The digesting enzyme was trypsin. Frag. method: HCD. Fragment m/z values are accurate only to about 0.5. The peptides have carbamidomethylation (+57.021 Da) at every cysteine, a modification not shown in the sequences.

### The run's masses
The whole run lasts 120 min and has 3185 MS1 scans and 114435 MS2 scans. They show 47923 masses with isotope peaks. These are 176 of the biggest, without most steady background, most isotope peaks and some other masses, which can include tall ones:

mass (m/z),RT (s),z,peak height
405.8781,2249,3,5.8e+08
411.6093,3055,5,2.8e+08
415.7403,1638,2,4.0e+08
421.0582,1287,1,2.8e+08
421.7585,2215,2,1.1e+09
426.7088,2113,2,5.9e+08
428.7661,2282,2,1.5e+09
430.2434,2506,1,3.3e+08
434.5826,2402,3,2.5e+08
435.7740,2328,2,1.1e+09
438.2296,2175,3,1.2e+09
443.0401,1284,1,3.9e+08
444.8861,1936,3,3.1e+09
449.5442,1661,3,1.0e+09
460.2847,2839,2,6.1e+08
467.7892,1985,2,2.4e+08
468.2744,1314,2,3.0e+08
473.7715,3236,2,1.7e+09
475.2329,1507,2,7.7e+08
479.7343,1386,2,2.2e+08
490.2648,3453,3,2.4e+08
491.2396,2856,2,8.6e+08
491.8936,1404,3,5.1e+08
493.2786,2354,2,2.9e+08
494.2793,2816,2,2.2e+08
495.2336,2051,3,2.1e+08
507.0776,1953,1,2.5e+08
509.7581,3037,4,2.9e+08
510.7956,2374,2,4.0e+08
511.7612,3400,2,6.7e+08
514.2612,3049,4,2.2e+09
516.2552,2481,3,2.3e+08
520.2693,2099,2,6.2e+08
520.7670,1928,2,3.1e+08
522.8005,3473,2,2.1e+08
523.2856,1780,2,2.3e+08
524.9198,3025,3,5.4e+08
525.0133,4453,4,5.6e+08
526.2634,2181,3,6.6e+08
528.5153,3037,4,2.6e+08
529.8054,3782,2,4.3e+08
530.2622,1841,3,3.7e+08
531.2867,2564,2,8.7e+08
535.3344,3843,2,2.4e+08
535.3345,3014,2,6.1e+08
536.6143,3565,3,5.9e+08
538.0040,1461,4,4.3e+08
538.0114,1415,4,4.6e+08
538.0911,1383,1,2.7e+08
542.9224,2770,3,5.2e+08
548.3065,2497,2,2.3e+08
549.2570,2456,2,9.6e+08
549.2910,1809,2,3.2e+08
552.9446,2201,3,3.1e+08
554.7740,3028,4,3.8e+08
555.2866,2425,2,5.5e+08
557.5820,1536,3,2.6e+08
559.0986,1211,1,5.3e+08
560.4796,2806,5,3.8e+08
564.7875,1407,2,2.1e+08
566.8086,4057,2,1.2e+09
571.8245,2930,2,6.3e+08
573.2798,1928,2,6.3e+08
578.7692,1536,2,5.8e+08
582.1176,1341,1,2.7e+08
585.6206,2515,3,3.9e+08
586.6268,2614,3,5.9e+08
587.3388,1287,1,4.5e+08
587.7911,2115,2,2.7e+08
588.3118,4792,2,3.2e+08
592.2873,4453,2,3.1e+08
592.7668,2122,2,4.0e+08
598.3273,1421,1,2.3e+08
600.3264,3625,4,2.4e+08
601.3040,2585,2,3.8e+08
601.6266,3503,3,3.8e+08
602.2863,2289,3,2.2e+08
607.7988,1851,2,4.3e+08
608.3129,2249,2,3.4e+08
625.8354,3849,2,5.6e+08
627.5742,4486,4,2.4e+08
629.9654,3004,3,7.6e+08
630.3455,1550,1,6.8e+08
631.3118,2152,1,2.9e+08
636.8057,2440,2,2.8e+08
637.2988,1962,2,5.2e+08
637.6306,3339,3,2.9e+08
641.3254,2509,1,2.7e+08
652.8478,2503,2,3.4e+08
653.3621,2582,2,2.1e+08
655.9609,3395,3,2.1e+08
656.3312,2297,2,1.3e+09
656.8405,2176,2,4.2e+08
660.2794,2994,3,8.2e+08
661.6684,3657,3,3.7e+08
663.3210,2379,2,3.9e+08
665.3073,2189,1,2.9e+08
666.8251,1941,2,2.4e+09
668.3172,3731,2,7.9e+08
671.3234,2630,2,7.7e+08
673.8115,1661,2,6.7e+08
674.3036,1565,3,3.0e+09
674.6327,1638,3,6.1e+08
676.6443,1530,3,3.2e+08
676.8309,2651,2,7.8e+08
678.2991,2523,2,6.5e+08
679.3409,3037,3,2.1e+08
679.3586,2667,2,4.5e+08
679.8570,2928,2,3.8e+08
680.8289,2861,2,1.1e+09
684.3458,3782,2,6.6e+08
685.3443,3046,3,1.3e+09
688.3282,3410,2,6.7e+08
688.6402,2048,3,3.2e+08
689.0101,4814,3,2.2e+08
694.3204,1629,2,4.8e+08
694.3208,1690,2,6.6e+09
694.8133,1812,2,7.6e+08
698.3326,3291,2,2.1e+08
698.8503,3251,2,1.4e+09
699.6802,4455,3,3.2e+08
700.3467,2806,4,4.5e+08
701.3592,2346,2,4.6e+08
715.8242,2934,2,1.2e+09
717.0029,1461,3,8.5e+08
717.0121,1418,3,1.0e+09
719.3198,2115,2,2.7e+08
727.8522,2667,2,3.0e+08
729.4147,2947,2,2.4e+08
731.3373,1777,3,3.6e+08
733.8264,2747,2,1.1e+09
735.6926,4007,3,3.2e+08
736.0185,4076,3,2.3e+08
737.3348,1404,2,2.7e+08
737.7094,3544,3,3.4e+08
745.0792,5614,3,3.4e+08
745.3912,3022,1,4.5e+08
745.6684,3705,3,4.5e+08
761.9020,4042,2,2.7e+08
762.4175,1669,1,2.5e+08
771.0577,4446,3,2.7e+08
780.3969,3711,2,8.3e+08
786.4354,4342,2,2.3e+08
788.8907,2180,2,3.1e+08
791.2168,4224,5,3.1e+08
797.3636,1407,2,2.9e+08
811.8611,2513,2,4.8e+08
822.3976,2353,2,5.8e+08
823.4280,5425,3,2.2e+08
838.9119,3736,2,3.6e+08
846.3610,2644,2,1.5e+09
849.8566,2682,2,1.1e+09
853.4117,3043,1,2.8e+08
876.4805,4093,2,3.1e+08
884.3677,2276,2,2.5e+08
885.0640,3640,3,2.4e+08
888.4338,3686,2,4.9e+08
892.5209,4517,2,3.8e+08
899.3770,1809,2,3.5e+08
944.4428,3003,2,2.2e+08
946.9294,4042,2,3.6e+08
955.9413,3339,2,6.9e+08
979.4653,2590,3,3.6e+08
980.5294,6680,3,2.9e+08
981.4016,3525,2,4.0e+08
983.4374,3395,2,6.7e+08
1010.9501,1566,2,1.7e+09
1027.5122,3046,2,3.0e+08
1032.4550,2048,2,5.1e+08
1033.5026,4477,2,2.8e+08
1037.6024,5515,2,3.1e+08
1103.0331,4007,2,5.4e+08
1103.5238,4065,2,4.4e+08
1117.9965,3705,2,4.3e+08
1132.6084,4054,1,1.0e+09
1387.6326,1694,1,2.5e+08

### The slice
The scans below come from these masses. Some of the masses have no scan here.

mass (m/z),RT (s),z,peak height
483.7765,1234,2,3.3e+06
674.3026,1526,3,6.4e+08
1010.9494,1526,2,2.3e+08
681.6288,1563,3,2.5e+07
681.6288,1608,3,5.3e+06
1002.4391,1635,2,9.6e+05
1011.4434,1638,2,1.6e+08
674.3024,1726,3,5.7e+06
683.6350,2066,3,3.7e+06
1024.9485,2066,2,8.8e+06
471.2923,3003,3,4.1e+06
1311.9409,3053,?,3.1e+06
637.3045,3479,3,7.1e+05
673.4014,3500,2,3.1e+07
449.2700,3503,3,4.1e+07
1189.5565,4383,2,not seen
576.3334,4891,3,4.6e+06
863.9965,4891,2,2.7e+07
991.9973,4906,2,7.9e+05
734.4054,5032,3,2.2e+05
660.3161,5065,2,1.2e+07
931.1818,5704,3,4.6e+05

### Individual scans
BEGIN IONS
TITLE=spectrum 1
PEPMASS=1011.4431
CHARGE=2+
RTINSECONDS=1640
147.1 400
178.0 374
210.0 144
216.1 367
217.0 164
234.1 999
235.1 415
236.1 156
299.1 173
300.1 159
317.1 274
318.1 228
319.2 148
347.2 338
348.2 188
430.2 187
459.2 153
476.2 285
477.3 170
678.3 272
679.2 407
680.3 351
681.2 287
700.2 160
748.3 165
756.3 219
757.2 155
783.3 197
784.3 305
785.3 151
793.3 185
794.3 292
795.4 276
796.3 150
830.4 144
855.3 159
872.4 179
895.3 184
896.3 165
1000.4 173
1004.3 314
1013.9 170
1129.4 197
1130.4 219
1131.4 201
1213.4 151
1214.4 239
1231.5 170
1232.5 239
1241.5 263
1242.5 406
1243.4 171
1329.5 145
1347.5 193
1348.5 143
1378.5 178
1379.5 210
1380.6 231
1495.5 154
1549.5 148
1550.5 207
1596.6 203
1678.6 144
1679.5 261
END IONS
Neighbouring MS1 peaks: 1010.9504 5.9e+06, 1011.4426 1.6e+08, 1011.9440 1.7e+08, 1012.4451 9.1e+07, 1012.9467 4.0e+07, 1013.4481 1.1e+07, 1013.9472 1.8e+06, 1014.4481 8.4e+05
ID: TSQLTDHSEETN[Deamidated]SDELSK
Estimated confidence: 0.40
Other contenders: TSQ[Deamidated]LTDHSEETNSDELSK, probability 0.20
The site of the modification is ambiguous.
Assignments for the first candidate: y1 = 147.1 | y2-H2O = 216.1 | y2 = 234.1 | b3-H2O = 299.1 | b3 = 317.1 | y3 = 347.2 | b4 = 430.2 | y4-NH3 = 459.2 | y4 = 476.2 | y6 = 678.3 | b7 = 783.3 | y7 = 793.3

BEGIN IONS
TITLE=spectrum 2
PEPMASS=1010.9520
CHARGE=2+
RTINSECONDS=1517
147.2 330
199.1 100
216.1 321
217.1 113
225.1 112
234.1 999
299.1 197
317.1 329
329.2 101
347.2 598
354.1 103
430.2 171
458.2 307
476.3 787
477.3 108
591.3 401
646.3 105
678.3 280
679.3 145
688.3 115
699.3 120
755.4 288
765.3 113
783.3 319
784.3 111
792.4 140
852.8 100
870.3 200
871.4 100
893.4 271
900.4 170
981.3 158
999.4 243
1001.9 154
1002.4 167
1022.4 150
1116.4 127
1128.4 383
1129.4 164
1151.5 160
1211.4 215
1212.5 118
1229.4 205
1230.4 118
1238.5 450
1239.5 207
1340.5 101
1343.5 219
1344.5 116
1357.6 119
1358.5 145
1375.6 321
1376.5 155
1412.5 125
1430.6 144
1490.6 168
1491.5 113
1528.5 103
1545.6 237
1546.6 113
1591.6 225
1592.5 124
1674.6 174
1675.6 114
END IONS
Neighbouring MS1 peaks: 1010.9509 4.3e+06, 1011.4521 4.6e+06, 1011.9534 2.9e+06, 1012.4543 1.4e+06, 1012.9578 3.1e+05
ID: TSQLTDHSEETNSDELSK
Estimated confidence: 0.99
Other contenders: none
Assignments: y1 = 147.2 | y2-H2O = 216.1 | y2 = 234.1 | b3-H2O = 299.1 | b3 = 317.1 | y3-H2O = 329.2 | y3 = 347.2 | b4 = 430.2 | y4-H2O = 458.2 | y4 = 476.3 | y4 iso1 = 477.3 | y5 = 591.3 | b6 = 646.3 | y6 = 678.3 | y6 iso1 = 679.3 | y12²⁺ = 688.3 | a7 = 755.4 | b7-H2O = 765.3 | b7 = 783.3 | b7 iso1 = 784.3 | y7 = 792.4 | y15²⁺ = 852.8 | b8 = 870.3 | b8 iso1 = 871.4 | y8 = 893.4 | b9-H2O = 981.3 | b9 = 999.4 | precursor-H2O²⁺ = 1001.9 | y9 = 1022.4 | b10 = 1128.4 | b10 iso1 = 1129.4 | y10 = 1151.5 | b11-H2O = 1211.4 | b11 = 1229.4 | b11 iso1 = 1230.4 | y11 = 1238.5 | y11 iso1 = 1239.5 | b12 = 1343.5 | b12 iso1 = 1344.5 | y12-H2O = 1357.6 | y12-NH3 = 1358.5 | y12 = 1375.6 | y12 iso1 = 1376.5 | b13-H2O = 1412.5 | b13 = 1430.6 | y13 = 1490.6 | y13 iso1 = 1491.5 | b14-NH3 = 1528.5 | b14 = 1545.6 | b14 iso1 = 1546.6 | y14 = 1591.6 | y14 iso1 = 1592.5 | b15 = 1674.6 | b15 iso1 = 1675.6

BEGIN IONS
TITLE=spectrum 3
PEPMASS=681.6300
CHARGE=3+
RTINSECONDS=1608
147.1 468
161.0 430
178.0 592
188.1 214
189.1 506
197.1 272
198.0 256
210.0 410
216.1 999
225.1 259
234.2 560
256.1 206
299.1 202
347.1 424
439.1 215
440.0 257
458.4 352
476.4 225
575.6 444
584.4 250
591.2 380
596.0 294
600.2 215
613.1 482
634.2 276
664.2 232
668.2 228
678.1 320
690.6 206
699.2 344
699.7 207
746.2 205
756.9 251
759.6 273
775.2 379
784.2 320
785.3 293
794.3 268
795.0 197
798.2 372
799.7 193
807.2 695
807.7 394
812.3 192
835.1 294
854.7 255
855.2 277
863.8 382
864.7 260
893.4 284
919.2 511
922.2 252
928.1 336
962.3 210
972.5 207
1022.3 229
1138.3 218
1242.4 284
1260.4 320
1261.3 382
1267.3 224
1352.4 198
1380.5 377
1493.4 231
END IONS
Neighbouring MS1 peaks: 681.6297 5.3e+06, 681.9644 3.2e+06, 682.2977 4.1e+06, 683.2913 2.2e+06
Compared with scan 2, this peptide measures about 21.98 Da heavier. Recurring here: scan 2's y1, y2, y3, y4, y5, y6, y8 and y9. Shifted by that mass, divided by the ion's charge: scan 2's y11 to 1260.4, y12²⁺ to 699.2, y15²⁺ to 863.8.
ID: TSQLTDHSEETNSDELSK with a sodium ion in place of a proton (+21.982 Da); the site is not settled
Estimated confidence: 0.90
Other contenders: none
Assignments: y1 = 147.1 | a2 = 161.0 | b2 = 189.1 | y2 = 234.2 | b3-H2O = 299.1 | y3 = 347.1 | y4 = 476.4 | b10²⁺ = 575.6 | y5 = 591.2 | y6 = 678.1 | y12²⁺ = 699.2 | y13²⁺ = 756.9 | b14-H2O²⁺ or y7-NH3 = 775.2 | b14²⁺ = 784.2 | y14²⁺ = 807.2 | y15-H2O²⁺ = 854.7 | y15²⁺ = 863.8 | y8 = 893.4 | y16²⁺ = 928.1 | y17-H2O²⁺ = 962.3 | y9 = 1022.3 | y11-H2O = 1242.4 | y11 = 1260.4

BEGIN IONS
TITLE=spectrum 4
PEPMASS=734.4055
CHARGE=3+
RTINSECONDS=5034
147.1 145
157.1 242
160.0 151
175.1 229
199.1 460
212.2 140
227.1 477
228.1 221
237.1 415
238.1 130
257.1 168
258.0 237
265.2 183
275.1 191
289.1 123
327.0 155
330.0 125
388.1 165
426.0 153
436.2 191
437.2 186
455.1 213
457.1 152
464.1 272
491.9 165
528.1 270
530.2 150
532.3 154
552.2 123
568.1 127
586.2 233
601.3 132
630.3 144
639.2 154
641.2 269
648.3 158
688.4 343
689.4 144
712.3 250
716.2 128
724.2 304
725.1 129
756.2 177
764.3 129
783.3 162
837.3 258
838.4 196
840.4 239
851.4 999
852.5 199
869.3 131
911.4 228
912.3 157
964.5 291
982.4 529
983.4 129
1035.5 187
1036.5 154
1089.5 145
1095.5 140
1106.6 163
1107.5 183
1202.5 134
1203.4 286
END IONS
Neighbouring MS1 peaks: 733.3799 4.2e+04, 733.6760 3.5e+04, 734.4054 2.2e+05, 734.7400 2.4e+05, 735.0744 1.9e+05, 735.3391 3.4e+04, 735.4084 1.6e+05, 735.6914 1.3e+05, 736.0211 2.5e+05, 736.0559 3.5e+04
ID: ILVEPACGAALAAIYSNVIQK
Estimated confidence: 0.99
Other contenders: none
Assignments: y1 = 147.1 | a2 = 199.1 | b2 = 227.1 | y2-H2O = 257.1 | y2 = 275.1 | y3 = 388.1 | b10²⁺ = 491.9 | b5 = 552.2 | y5 = 601.3 | y6 = 688.4 | y6 iso1 = 689.4 | b7 = 783.3 | b8 = 840.4 | y7 = 851.4 | y7 iso1 = 852.5 | b9 = 911.4 | b9 iso1 = 912.3 | y8 = 964.5 | b10 = 982.4 | b10 iso1 = 983.4 | y9 = 1035.5 | y9 iso1 = 1036.5 | b11 = 1095.5 | y10 = 1106.6

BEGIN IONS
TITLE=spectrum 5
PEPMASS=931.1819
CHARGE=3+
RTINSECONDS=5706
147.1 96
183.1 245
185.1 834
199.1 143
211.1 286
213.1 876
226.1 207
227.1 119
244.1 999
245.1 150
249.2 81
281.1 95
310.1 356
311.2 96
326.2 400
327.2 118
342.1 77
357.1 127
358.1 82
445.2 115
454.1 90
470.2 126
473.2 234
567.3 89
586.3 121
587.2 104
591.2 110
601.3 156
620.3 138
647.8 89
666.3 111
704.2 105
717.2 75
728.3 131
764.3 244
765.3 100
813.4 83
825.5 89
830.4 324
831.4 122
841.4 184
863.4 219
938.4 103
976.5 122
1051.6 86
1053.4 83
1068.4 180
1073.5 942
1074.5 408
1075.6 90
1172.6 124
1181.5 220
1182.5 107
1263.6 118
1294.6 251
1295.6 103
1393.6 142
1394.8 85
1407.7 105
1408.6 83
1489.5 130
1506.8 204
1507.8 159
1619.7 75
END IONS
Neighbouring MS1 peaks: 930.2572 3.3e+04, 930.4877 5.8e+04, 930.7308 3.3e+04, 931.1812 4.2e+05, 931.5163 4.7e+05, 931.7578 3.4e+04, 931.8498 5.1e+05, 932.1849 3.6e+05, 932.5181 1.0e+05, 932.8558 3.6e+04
ID: IVLLNESFHPLNELVPLVYIEDPK
Estimated confidence: 0.99
Other contenders: none
Assignments: y1 = 147.1 | a2 = 185.1 | b2 = 213.1 | y2-H2O = 226.1 | y2 = 244.1 | b3 = 326.2 | y3-NH3 = 342.1 | y4-H2O = 470.2 | y5 = 601.3 | y18³⁺ = 704.2 | y6 = 764.3 | y6 iso1 = 765.3 | y7 = 863.4 | y16²⁺ = 938.4 | y8 = 976.5 | b9 = 1053.4 | y9 = 1073.5 | y9 iso1 = 1074.5 | y10 = 1172.6 | b11 = 1263.6 | b13 = 1506.8 | b13 iso1 = 1507.8 | b14 = 1619.7

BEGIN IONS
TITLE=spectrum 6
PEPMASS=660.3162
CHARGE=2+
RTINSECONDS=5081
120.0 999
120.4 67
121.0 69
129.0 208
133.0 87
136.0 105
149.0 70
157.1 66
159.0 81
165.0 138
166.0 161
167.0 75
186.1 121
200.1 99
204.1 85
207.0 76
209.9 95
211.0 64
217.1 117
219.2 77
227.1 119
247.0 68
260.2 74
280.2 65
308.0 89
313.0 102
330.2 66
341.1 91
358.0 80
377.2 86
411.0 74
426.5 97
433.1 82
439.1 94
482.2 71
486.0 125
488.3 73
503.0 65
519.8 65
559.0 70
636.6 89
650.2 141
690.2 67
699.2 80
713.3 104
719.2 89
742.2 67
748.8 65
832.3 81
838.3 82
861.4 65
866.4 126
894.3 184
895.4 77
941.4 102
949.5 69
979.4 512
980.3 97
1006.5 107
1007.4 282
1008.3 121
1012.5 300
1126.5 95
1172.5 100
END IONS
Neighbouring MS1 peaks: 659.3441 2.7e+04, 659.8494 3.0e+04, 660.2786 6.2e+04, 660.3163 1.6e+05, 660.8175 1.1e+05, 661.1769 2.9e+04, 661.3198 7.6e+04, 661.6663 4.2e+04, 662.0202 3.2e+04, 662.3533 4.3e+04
ID: FCADRPFLFF
Estimated confidence: 0.99
Other contenders: none
Assignments: y1-NH3 = 149.0 | y1 = 166.0 | b2 = 308.0 | y2 = 313.0 | b5 = 650.2 | b7 = 894.3 | b7 iso1 = 895.4 | y7 = 941.4 | a8 = 979.4 | b8 = 1007.4 | b8 iso1 = 1008.3 | y8 = 1012.5 | a9 = 1126.5 | y9 = 1172.5

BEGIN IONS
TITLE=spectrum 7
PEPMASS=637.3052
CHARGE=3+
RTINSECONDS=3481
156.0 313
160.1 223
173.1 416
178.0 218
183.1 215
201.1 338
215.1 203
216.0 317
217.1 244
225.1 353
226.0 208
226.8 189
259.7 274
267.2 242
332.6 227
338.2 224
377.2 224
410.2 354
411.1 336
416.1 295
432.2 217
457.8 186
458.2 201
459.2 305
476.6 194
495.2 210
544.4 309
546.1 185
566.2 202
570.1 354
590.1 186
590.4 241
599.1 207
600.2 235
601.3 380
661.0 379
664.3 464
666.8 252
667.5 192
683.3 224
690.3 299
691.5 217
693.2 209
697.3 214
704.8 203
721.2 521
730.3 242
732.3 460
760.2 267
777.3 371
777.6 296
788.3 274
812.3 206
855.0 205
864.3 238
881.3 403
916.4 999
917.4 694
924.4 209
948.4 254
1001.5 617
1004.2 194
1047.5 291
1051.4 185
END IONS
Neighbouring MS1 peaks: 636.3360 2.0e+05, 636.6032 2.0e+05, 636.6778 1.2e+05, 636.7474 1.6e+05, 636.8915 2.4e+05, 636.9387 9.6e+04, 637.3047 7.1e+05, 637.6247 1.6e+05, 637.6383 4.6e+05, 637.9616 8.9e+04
ID: RLACCVVGLCGPGPWAH
Estimated confidence: 0.99
Other contenders: none
Assignments: y1 = 156.0 | y6²⁺ = 332.6 | b8²⁺ = 459.2 | y6 = 664.3 | y7 = 721.2 | b6 = 760.2 | y8 = 881.3 | b8 = 916.4 | b8 iso1 = 917.4 | y10 = 1051.4

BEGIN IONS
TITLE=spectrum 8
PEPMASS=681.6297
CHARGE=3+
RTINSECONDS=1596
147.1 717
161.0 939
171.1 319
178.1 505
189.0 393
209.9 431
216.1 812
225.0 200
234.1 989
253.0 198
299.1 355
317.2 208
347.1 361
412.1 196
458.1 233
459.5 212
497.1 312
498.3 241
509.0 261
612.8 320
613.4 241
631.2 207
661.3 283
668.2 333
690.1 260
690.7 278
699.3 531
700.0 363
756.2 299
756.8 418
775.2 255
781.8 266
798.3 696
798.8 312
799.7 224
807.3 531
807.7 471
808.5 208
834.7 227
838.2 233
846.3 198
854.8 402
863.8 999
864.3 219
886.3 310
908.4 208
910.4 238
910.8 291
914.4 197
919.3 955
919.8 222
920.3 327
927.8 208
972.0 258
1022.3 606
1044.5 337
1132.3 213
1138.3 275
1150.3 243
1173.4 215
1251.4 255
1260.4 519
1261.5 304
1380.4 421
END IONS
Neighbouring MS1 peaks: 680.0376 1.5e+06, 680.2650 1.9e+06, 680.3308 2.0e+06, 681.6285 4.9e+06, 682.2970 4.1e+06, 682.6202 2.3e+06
Same precursor as scan 3 and at about the same time. Recurring here: scan 3's y3, y9, y11, y12²⁺, y13²⁺, y14²⁺, y15²⁺ and y16²⁺.
ID: TSQLTDHSEETNSDELSK and a sodium ion in place of a proton (+21.982 Da), position not fixed by the fragments
Estimated confidence: 0.90
Other contenders: none
Assignments: y1 = 147.1 | a2 = 161.0 | b2 = 189.0 | y2 = 234.1 | b3-H2O = 299.1 | b3 = 317.2 | y3 = 347.1 | b4-H2O = 412.1 | y11²⁺ = 631.2 | y6-NH3 = 661.3 | y12-NH3²⁺ or y12-H2O²⁺ = 690.7 | y12²⁺ = 699.3 | y13²⁺ = 756.8 | b14-H2O²⁺ or y7-NH3 = 775.2 | y14²⁺ = 807.3 | y15²⁺ = 863.8 | y16²⁺ = 927.8 | y9 = 1022.3 | b10 = 1150.3 | y10 = 1173.4 | b11 = 1251.4 | y11 = 1260.4 | y11 iso1 = 1261.5

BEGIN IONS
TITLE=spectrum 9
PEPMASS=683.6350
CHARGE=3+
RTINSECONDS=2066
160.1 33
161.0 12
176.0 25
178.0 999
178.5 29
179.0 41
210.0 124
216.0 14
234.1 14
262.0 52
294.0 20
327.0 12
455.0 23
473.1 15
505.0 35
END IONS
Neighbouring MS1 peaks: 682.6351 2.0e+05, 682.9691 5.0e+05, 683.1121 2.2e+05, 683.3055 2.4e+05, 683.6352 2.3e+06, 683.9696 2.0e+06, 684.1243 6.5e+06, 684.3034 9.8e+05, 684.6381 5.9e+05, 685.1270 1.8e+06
ID: [Formyl]-TSQLTDHSEETNSDELSK
Estimated confidence: 0.35
Other contenders: none
Assignments: no assignments

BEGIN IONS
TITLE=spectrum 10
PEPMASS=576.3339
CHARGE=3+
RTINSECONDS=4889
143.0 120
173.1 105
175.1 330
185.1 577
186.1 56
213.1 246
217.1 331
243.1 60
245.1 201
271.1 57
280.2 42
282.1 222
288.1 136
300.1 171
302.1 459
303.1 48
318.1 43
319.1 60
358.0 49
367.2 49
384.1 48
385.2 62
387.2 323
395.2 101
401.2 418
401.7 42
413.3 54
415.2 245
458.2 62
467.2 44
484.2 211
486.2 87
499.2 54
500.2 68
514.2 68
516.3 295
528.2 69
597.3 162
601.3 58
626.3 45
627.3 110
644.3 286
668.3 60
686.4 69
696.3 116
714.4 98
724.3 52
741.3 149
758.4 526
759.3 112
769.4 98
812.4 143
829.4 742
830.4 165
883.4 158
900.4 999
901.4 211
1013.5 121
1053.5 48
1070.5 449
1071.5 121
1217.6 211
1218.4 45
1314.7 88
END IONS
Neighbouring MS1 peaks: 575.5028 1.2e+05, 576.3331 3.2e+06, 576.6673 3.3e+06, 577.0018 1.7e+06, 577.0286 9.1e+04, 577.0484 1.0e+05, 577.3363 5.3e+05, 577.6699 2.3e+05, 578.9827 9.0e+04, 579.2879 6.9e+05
ID: LVSLPFGIAANQDLIR
Estimated confidence: 0.99
Other contenders: none
Assignments: y1 = 175.1 | a2 = 185.1 | b2 = 213.1 | y2-NH3 = 271.1 | b3-H2O = 282.1 | y2 = 288.1 | b3 = 300.1 | b4-H2O = 395.2 | y3 = 401.2 | b4 = 413.3 | y7²⁺ = 415.2 | y4 = 516.3 | b12-H2O²⁺ = 597.3 | y5-H2O = 626.3 | y5-NH3 = 627.3 | y5 = 644.3 | a7 = 686.4 | b7-H2O = 696.3 | b7 or y13²⁺ = 714.4 | y6-NH3 = 741.3 | y6 = 758.4 | y6 iso1 = 759.3 | y7-NH3 = 812.4 | y7 = 829.4 | y7 iso1 = 830.4 | y8-NH3 = 883.4 | y8 = 900.4 | y8 iso1 = 901.4 | y9 = 1013.5 | y10-NH3 = 1053.5 | y10 = 1070.5 | y10 iso1 = 1071.5 | y11 = 1217.6 | y11 iso1 = 1218.4 | y12 = 1314.7

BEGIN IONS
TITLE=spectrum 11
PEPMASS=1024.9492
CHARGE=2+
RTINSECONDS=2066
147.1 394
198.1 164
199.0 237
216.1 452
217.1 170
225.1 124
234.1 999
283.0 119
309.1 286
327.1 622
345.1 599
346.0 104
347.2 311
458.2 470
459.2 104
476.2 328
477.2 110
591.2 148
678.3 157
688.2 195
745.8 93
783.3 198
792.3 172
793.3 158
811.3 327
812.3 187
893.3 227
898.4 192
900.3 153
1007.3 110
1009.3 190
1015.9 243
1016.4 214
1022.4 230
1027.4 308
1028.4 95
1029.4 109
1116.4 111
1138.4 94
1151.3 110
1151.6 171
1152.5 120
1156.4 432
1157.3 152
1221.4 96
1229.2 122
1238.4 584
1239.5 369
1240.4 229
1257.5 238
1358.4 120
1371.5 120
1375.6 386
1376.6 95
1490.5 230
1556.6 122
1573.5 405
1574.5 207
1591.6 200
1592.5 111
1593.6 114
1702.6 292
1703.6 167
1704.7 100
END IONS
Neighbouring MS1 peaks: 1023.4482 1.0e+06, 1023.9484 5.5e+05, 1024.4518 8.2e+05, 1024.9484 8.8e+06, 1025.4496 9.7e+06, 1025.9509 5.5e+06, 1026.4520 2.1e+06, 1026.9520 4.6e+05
Relative to scan 2, this peptide measures about 27.99 Da heavier. The peaks in common include that scan's y7, y8, y9, y11, y12, y12²⁺, y13 and y14. Shifted by that mass: that scan's b3 to 345.1, b4 to 458.2, b7 to 811.3, b8 to 898.4, b9 to 1027.4.
ID: [Formyl]-TSQLTDHSEETNSDELSK
Estimated confidence: 0.85
Other contenders: none
Assignments: y1 = 147.1 | b2-H2O = 199.0 | y2-H2O = 216.1 | y2 = 234.1 | b3-H2O = 327.1 | b3 = 345.1 | y3 = 347.2 | b4 = 458.2 | y4 = 476.2 | y4 iso1 = 477.2 | y5 = 591.2 | y6 = 678.3 | y12²⁺ = 688.2 | y13²⁺ = 745.8 | a7 = 783.3 | y7 = 792.3 | b7 = 811.3 | b7 iso1 = 812.3 | y8 = 893.3 | b8 = 898.4 | b9-H2O = 1009.3 | precursor-H2O²⁺ = 1015.9 | y9 = 1022.4 | b9 = 1027.4 | b9 iso1 = 1028.4 | b10-H2O = 1138.4 | b10 = 1156.4 | b10 iso1 = 1157.3 | y11-NH3 = 1221.4 | y11 = 1238.4 | y11 iso1 = 1239.5 | b11 = 1257.5 | b12 = 1371.5 | y12 = 1375.6 | y12 iso1 = 1376.6 | y13 = 1490.5 | b14-NH3 = 1556.6 | b14 = 1573.5 | b14 iso1 = 1574.5 | y14 = 1591.6 | y14 iso1 = 1592.5 | b15 = 1702.6 | b15 iso1 = 1703.6 | y15 = 1704.7

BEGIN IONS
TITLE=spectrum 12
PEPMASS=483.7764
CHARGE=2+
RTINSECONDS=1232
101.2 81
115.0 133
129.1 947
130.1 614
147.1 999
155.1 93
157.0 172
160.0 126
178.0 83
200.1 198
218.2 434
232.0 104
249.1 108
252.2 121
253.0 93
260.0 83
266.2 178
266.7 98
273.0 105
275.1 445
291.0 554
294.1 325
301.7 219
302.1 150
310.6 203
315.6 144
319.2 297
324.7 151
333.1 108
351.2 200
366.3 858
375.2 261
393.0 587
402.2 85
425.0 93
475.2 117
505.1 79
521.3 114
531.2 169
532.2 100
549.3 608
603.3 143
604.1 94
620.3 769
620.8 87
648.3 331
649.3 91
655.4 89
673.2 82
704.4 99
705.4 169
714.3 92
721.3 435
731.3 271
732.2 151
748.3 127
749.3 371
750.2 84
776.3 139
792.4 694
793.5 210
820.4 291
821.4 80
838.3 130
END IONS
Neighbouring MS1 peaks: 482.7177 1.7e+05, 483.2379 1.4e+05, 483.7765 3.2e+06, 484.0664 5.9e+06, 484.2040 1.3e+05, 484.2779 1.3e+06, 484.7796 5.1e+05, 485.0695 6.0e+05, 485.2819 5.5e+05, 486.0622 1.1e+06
ID: RHGPTVTAK
Estimated confidence: 0.99
Other contenders: none
Assignments: a1 = 129.1 | y1 = 147.1 | y2-H2O = 200.1 | y2 = 218.2 | a2 = 266.2 | b5²⁺ = 275.1 | b2 = 294.1 | y3 = 319.2 | b3-H2O = 333.1 | b3 = 351.2 | b5-H2O = 531.2 | b5 = 549.3 | b6 = 648.3 | b6 iso1 = 649.3 | y7 = 673.2 | b7-H2O = 731.3 | b7-H2O iso1 = 732.2 | b7 = 749.3 | b7 iso1 = 750.2 | b8 = 820.4 | b8 iso1 = 821.4

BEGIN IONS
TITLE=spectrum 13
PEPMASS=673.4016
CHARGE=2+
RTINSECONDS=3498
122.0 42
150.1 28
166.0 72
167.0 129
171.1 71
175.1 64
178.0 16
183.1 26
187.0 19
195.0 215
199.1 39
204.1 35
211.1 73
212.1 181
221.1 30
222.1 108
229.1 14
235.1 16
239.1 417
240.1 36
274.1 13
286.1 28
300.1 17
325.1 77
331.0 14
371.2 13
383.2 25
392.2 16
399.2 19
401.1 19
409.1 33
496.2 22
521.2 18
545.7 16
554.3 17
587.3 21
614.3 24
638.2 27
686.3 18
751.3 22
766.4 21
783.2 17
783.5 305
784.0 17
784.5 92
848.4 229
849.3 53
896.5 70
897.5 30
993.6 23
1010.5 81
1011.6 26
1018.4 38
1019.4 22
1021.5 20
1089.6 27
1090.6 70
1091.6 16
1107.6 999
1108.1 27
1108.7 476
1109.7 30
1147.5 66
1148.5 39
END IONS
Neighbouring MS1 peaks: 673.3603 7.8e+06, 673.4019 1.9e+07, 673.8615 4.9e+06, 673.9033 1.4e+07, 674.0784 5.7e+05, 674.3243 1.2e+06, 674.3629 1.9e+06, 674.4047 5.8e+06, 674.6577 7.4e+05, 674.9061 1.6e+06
ID: THPNLPVSVILR
Estimated confidence: 0.99
Other contenders: none
Assignments: y1 = 175.1 | a2 = 211.1 | b2-H2O = 221.1 | b2-NH3 = 222.1 | b2 = 239.1 | y5 = 587.3 | y7-NH3 = 766.4 | y7 = 783.5 | y8 = 896.5 | y8 iso1 = 897.5 | y9-NH3 = 993.6 | y9 = 1010.5 | y9 iso1 = 1011.6 | y10-H2O = 1089.6 | y10-NH3 = 1090.6 | y10-NH3 iso1 = 1091.6 | y10 = 1107.6

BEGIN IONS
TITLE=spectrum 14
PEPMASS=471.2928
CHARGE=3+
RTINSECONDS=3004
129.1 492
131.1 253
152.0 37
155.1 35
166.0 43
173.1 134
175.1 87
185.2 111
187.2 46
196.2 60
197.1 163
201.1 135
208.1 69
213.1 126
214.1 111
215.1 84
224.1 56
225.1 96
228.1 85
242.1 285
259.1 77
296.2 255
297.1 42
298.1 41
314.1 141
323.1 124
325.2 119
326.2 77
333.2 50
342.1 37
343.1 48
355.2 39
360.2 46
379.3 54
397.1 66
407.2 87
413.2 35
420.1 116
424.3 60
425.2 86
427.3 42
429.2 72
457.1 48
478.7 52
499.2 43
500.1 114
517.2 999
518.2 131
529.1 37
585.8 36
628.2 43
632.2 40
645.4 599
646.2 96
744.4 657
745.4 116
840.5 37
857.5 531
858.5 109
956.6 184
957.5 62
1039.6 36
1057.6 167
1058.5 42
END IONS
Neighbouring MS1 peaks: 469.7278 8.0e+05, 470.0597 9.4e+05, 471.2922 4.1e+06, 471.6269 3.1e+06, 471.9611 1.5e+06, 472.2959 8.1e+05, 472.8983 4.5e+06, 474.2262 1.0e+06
ID: IQLTVLVKPSGTR
Estimated confidence: 0.99
Other contenders: none
Assignments: y1 = 175.1 | b2-H2O = 224.1 | b2-NH3 = 225.1 | b2 = 242.1 | y6²⁺ = 323.1 | y3 = 333.2 | b3 = 355.2 | y4 = 420.1 | y8²⁺ = 429.2 | y5-H2O = 499.2 | y5-NH3 = 500.1 | y5 = 517.2 | y5 iso1 = 518.2 | y11²⁺ = 585.8 | y6 = 645.4 | y6 iso1 = 646.2 | y7 = 744.4 | y7 iso1 = 745.4 | y8-NH3 = 840.5 | y8 = 857.5 | y8 iso1 = 858.5 | y9 = 956.6 | y9 iso1 = 957.5 | y10-H2O = 1039.6 | y10 = 1057.6 | y10 iso1 = 1058.5

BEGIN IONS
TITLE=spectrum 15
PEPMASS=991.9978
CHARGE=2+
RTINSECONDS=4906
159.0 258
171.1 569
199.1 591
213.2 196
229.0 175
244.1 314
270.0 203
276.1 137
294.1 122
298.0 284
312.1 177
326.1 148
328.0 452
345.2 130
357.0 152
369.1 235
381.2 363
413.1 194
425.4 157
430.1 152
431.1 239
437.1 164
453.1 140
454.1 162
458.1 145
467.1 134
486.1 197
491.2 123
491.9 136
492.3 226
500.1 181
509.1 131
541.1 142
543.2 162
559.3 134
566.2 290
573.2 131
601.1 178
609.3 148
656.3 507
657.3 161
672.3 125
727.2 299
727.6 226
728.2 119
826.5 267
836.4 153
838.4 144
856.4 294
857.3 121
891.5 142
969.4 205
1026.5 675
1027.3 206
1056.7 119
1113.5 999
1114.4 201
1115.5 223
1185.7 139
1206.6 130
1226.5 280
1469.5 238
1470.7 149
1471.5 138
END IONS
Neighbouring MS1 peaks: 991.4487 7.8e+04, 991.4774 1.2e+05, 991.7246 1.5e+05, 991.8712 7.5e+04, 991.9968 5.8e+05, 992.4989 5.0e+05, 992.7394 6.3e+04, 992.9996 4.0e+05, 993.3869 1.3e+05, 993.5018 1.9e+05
ID: VVEWDIQSGLEAFQSFK
Estimated confidence: 0.55
Other contenders: VVEWDQISGLEAFQSFK, probability 0.30
Different peptides fit this precursor.
Assignments for the first candidate: immonium W = 159.0 | a2 = 171.1 | b2 = 199.1 | y2-H2O = 276.1 | y2 = 294.1 | b3 = 328.0 | y3 = 381.2 | y4-H2O = 491.2 | y4-NH3 = 492.3 | y4 = 509.1 | y5 = 656.3 | y5 iso1 = 657.3 | y6 = 727.2 | y7-H2O = 838.4 | y7 = 856.4 | y7 iso1 = 857.3 | y8 = 969.4 | y9 = 1026.5 | y9 iso1 = 1027.3 | y10 = 1113.5 | y10 iso1 = 1114.4 | y13 = 1469.5 | y13 iso1 = 1470.7

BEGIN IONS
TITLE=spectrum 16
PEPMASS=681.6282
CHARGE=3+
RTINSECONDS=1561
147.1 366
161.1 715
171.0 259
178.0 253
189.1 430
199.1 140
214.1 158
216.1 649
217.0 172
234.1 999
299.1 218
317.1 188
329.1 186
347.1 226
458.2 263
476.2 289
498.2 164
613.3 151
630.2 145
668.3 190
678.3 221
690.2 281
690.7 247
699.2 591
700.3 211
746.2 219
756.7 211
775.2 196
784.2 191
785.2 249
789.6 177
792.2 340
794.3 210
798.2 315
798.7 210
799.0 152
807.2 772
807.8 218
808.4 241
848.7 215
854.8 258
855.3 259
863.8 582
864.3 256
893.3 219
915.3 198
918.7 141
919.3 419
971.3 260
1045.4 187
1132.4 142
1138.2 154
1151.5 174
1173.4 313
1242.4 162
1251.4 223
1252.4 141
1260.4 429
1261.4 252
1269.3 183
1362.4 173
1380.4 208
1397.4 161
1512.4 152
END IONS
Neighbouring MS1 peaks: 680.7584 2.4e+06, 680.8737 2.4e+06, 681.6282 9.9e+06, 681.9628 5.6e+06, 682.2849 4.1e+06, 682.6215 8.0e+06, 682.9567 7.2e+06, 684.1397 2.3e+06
ID: unknown

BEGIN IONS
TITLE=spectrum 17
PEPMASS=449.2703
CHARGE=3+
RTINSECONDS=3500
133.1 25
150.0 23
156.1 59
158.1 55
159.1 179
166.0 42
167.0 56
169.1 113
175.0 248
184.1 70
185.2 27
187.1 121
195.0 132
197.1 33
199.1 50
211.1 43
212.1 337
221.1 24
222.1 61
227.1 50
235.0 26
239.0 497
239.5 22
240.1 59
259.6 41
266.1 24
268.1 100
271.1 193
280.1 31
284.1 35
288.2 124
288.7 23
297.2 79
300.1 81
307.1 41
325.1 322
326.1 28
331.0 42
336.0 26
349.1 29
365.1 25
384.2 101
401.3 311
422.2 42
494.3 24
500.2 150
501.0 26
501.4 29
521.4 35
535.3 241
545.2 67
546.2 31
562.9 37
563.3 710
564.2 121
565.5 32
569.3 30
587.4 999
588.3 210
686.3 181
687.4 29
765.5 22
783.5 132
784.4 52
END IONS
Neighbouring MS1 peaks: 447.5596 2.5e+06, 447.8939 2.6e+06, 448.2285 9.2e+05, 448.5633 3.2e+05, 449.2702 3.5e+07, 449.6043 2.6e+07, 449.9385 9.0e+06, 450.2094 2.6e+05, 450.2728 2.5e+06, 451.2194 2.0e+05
Same neutral mass as scan 13, in a different charge state and at about the same time. Recurring here: that scan's b2, y1, y5 and y7.
ID: THPNLPVSVILR
Estimated confidence: 0.99
Other contenders: none
Assignments: y1-NH3 = 158.1 | b3²⁺ = 169.1 | y1 = 175.0 | a2 = 211.1 | b2-H2O = 221.1 | b2 = 239.0 | y2-NH3 = 271.1 | y2 = 288.2 | b3 = 336.0 | y3-NH3 = 384.2 | y3 = 401.3 | y4 = 500.2 | a5 = 535.3 | b5 = 563.3 | b5 iso1 = 564.2 | y5-H2O = 569.3 | y5 = 587.4 | y5 iso1 = 588.3 | y6 = 686.3 | y6 iso1 = 687.4 | y7 = 783.5 | y7 iso1 = 784.4

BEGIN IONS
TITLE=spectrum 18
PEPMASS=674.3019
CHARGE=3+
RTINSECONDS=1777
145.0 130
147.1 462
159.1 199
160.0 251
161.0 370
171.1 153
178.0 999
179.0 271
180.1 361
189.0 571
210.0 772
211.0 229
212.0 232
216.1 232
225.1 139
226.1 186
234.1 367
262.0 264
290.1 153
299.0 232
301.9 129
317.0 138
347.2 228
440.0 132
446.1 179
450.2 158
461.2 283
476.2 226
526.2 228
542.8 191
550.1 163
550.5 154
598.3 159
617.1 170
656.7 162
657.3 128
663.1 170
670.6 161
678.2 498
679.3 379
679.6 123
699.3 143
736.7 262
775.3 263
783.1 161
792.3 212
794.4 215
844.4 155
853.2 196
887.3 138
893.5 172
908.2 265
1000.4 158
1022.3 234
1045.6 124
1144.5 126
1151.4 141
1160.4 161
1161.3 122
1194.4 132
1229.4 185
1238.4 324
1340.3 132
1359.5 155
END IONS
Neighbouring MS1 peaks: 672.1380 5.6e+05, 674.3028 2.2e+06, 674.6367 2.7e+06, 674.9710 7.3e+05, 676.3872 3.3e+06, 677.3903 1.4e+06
The same neutral mass as scan 2, at another charge, but 4 min later. Shared peaks include scan 2's y3, y4, y6, y7, y8, y9, y10 and y11.
ID: TSQLTDHSEETNSDELSK
Estimated confidence: 0.99
Other contenders: none
Assignments: y1 = 147.1 | a2 = 161.0 | b2-H2O = 171.1 | b2 = 189.0 | y2 = 234.1 | b3-H2O = 299.0 | b3 = 317.0 | y3 = 347.2 | y4 = 476.2 | y6 = 678.2 | y7-NH3 = 775.3 | b7 = 783.1 | y7 = 792.3 | b8-NH3 or y15²⁺ = 853.2 | y8 = 893.5 | y9 = 1022.3 | y10 = 1151.4 | b11 = 1229.4 | y11 = 1238.4

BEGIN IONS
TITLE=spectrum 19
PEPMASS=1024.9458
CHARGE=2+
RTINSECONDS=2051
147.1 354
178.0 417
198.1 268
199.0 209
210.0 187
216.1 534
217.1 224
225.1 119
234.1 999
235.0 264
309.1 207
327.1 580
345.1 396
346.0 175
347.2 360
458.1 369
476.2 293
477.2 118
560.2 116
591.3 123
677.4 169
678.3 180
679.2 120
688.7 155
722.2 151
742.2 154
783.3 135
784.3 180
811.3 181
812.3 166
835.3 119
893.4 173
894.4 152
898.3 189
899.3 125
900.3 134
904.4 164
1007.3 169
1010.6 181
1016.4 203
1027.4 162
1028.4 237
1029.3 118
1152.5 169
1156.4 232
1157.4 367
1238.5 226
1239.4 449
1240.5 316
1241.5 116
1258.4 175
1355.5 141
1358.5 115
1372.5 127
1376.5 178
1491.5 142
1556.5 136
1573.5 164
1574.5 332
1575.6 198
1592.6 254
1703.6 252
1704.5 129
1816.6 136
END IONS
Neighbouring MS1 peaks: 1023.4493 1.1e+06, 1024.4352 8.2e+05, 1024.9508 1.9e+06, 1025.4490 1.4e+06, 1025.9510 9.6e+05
Same precursor as scan 11 and at about the same time. The peaks in common include scan 11's y1, y2, y3, y4, y5, y6, y8 and y11.
ID: [Formyl]-TSQLTDHSEETNSDELSK
Estimated confidence: 0.90
Other contenders: none
Assignments: y1 = 147.1 | y2-H2O = 216.1 | y2 = 234.1 | b3-H2O = 327.1 | b3 = 345.1 | y3 = 347.2 | b4 = 458.1 | y4 = 476.2 | y4 iso1 = 477.2 | y5 = 591.3 | y6 = 678.3 | y12²⁺ = 688.7 | a7 = 783.3 | b7 = 811.3 | y8 = 893.4 | b8 = 898.3 | b8 iso1 = 899.3 | b9 = 1027.4 | b10 = 1156.4 | y11 = 1238.5 | b11-H2O = 1239.4 | b11-H2O iso1 = 1240.5 | y12-NH3 = 1358.5 | b14-NH3 = 1556.5 | b14 = 1573.5

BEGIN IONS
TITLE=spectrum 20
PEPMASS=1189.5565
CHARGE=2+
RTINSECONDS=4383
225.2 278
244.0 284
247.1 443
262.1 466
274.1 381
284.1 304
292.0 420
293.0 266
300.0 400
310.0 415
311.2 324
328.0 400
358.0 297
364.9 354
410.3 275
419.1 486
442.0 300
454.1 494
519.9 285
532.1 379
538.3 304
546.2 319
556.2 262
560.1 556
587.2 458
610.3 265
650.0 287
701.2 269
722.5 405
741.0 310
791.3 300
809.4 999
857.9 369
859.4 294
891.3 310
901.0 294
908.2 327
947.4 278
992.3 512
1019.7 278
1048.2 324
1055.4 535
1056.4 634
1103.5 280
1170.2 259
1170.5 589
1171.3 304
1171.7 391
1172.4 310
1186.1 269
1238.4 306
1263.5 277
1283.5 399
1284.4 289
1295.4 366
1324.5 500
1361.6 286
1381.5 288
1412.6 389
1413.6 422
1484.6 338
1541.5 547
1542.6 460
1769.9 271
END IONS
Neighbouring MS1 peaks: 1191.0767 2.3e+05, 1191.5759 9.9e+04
ID: VFYQAEVEELDFVSTTEESR
Estimated confidence: 0.99
Other contenders: none
Assignments: y2-H2O = 244.0 | b2 = 247.1 | y2 = 262.1 | b3 = 410.3 | b4 = 538.3 | y6 = 722.5 | y7 = 809.4 | y9 = 1055.4 | y10 = 1170.5 | y11 = 1283.5 | y11 iso1 = 1284.4 | y12 = 1412.6 | y12 iso1 = 1413.6 | y13 = 1541.5 | y13 iso1 = 1542.6 | y15 = 1769.9

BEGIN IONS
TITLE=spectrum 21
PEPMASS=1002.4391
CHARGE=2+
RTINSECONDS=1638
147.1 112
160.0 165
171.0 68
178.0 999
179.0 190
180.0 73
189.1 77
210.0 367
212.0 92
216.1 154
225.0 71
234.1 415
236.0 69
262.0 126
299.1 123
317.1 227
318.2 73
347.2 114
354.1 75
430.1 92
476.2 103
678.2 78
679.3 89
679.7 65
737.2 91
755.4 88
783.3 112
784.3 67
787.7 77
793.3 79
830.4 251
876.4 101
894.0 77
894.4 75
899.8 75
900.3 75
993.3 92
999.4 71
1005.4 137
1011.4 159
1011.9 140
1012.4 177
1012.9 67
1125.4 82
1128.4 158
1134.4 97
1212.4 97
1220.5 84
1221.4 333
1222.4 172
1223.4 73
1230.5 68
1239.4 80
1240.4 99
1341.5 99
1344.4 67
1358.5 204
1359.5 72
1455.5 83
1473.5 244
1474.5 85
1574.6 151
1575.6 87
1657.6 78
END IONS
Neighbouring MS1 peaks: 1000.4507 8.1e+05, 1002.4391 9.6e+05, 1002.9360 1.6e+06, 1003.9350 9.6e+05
Relative to scan 18, this peptide measures about 17.02 Da lighter. The peaks in common include scan 18's b2, b3, b7, y1, y2, y3, y4 and y6. Shifted by that mass: scan 18's y8 to 876.4, y9 to 1005.4, y10 to 1134.4, y11 to 1221.4.
ID: TSQLTDHSEETN[Ammonia-loss]SDELSK
Estimated confidence: 0.70
Other contenders: none
Assignments: y1 = 147.1 | b2-H2O = 171.0 | b2 = 189.1 | y2-H2O = 216.1 | y2 = 234.1 | b3-H2O = 299.1 | b3 = 317.1 | y3 = 347.2 | b4 = 430.1 | y4 = 476.2 | y6 = 678.2 | y12²⁺ = 679.7 | y13²⁺ = 737.2 | a7 = 755.4 | b7 = 783.3 | b7 iso1 = 784.3 | y14²⁺ = 787.7 | y8 = 876.4 | precursor-H2O²⁺ = 993.3 | b9 = 999.4 | y9 = 1005.4 | b10 = 1128.4 | y10 = 1134.4 | b11-NH3 = 1212.4 | y11 = 1221.4 | y11 iso1 = 1222.4 | y12-NH3 = 1341.5 | y12 = 1358.5 | y12 iso1 = 1359.5 | y13-H2O = 1455.5 | y13 = 1473.5 | y13 iso1 = 1474.5 | y14 = 1574.6 | y14 iso1 = 1575.6 | b15 = 1657.6

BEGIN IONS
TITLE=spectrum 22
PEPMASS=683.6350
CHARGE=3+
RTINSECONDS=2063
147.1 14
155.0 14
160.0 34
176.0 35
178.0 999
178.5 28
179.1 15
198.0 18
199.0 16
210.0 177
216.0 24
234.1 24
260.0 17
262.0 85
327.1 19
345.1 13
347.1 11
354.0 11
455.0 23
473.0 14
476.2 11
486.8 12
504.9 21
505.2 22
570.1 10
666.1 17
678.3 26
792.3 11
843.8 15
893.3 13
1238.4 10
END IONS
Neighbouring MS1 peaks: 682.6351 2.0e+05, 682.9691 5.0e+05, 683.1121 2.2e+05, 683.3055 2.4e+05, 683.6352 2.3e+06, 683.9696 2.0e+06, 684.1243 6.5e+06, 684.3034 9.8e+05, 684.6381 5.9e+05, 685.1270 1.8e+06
ID: [Formyl]-TSQLTDHSEETNSDELSK
Estimated confidence: 0.40
Other contenders: none
Assignments: y1 = 147.1 | y2-H2O = 216.0 | y2 = 234.1 | b3 = 345.1 | y3 = 347.1 | y4 = 476.2 | b9-H2O²⁺ = 505.2 | y6 = 678.3 | y7 = 792.3

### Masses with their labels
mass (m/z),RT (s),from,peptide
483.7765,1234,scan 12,RHGPTVTAK
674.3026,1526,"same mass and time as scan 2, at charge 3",TSQLTDHSEETNSDELSK
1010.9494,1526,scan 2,TSQLTDHSEETNSDELSK
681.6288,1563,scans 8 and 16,TSQLTDHSEETNSDELSK with a sodium ion in place of a proton (+21.982 Da); the site is not settled
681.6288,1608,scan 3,TSQLTDHSEETNSDELSK + a sodium ion in place of a proton (+21.982 Da) (site open)
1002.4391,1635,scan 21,TSQLTDHSEETN[Ammonia-loss]SDELSK (uncertain)
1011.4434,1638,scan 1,TSQLTDHSEETN[Deamidated]SDELSK (only a guess)
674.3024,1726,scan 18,TSQLTDHSEETNSDELSK
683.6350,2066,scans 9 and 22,[Formyl]-TSQLTDHSEETNSDELSK (only a guess)
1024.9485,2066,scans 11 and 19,[Formyl]-TSQLTDHSEETNSDELSK
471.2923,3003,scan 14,IQLTVLVKPSGTR
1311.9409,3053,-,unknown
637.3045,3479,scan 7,RLACCVVGLCGPGPWAH
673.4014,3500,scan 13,THPNLPVSVILR
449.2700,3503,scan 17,THPNLPVSVILR
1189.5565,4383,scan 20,VFYQAEVEELDFVSTTEESR
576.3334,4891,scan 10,LVSLPFGIAANQDLIR
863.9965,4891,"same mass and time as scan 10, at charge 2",LVSLPFGIAANQDLIR
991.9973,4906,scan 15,VVEWDIQSGLEAFQSFK (uncertain)
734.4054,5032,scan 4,ILVEPACGAALAAIYSNVIQK
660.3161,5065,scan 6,FCADRPFLFF
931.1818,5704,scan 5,IVLLNESFHPLNELVPLVYIEDPK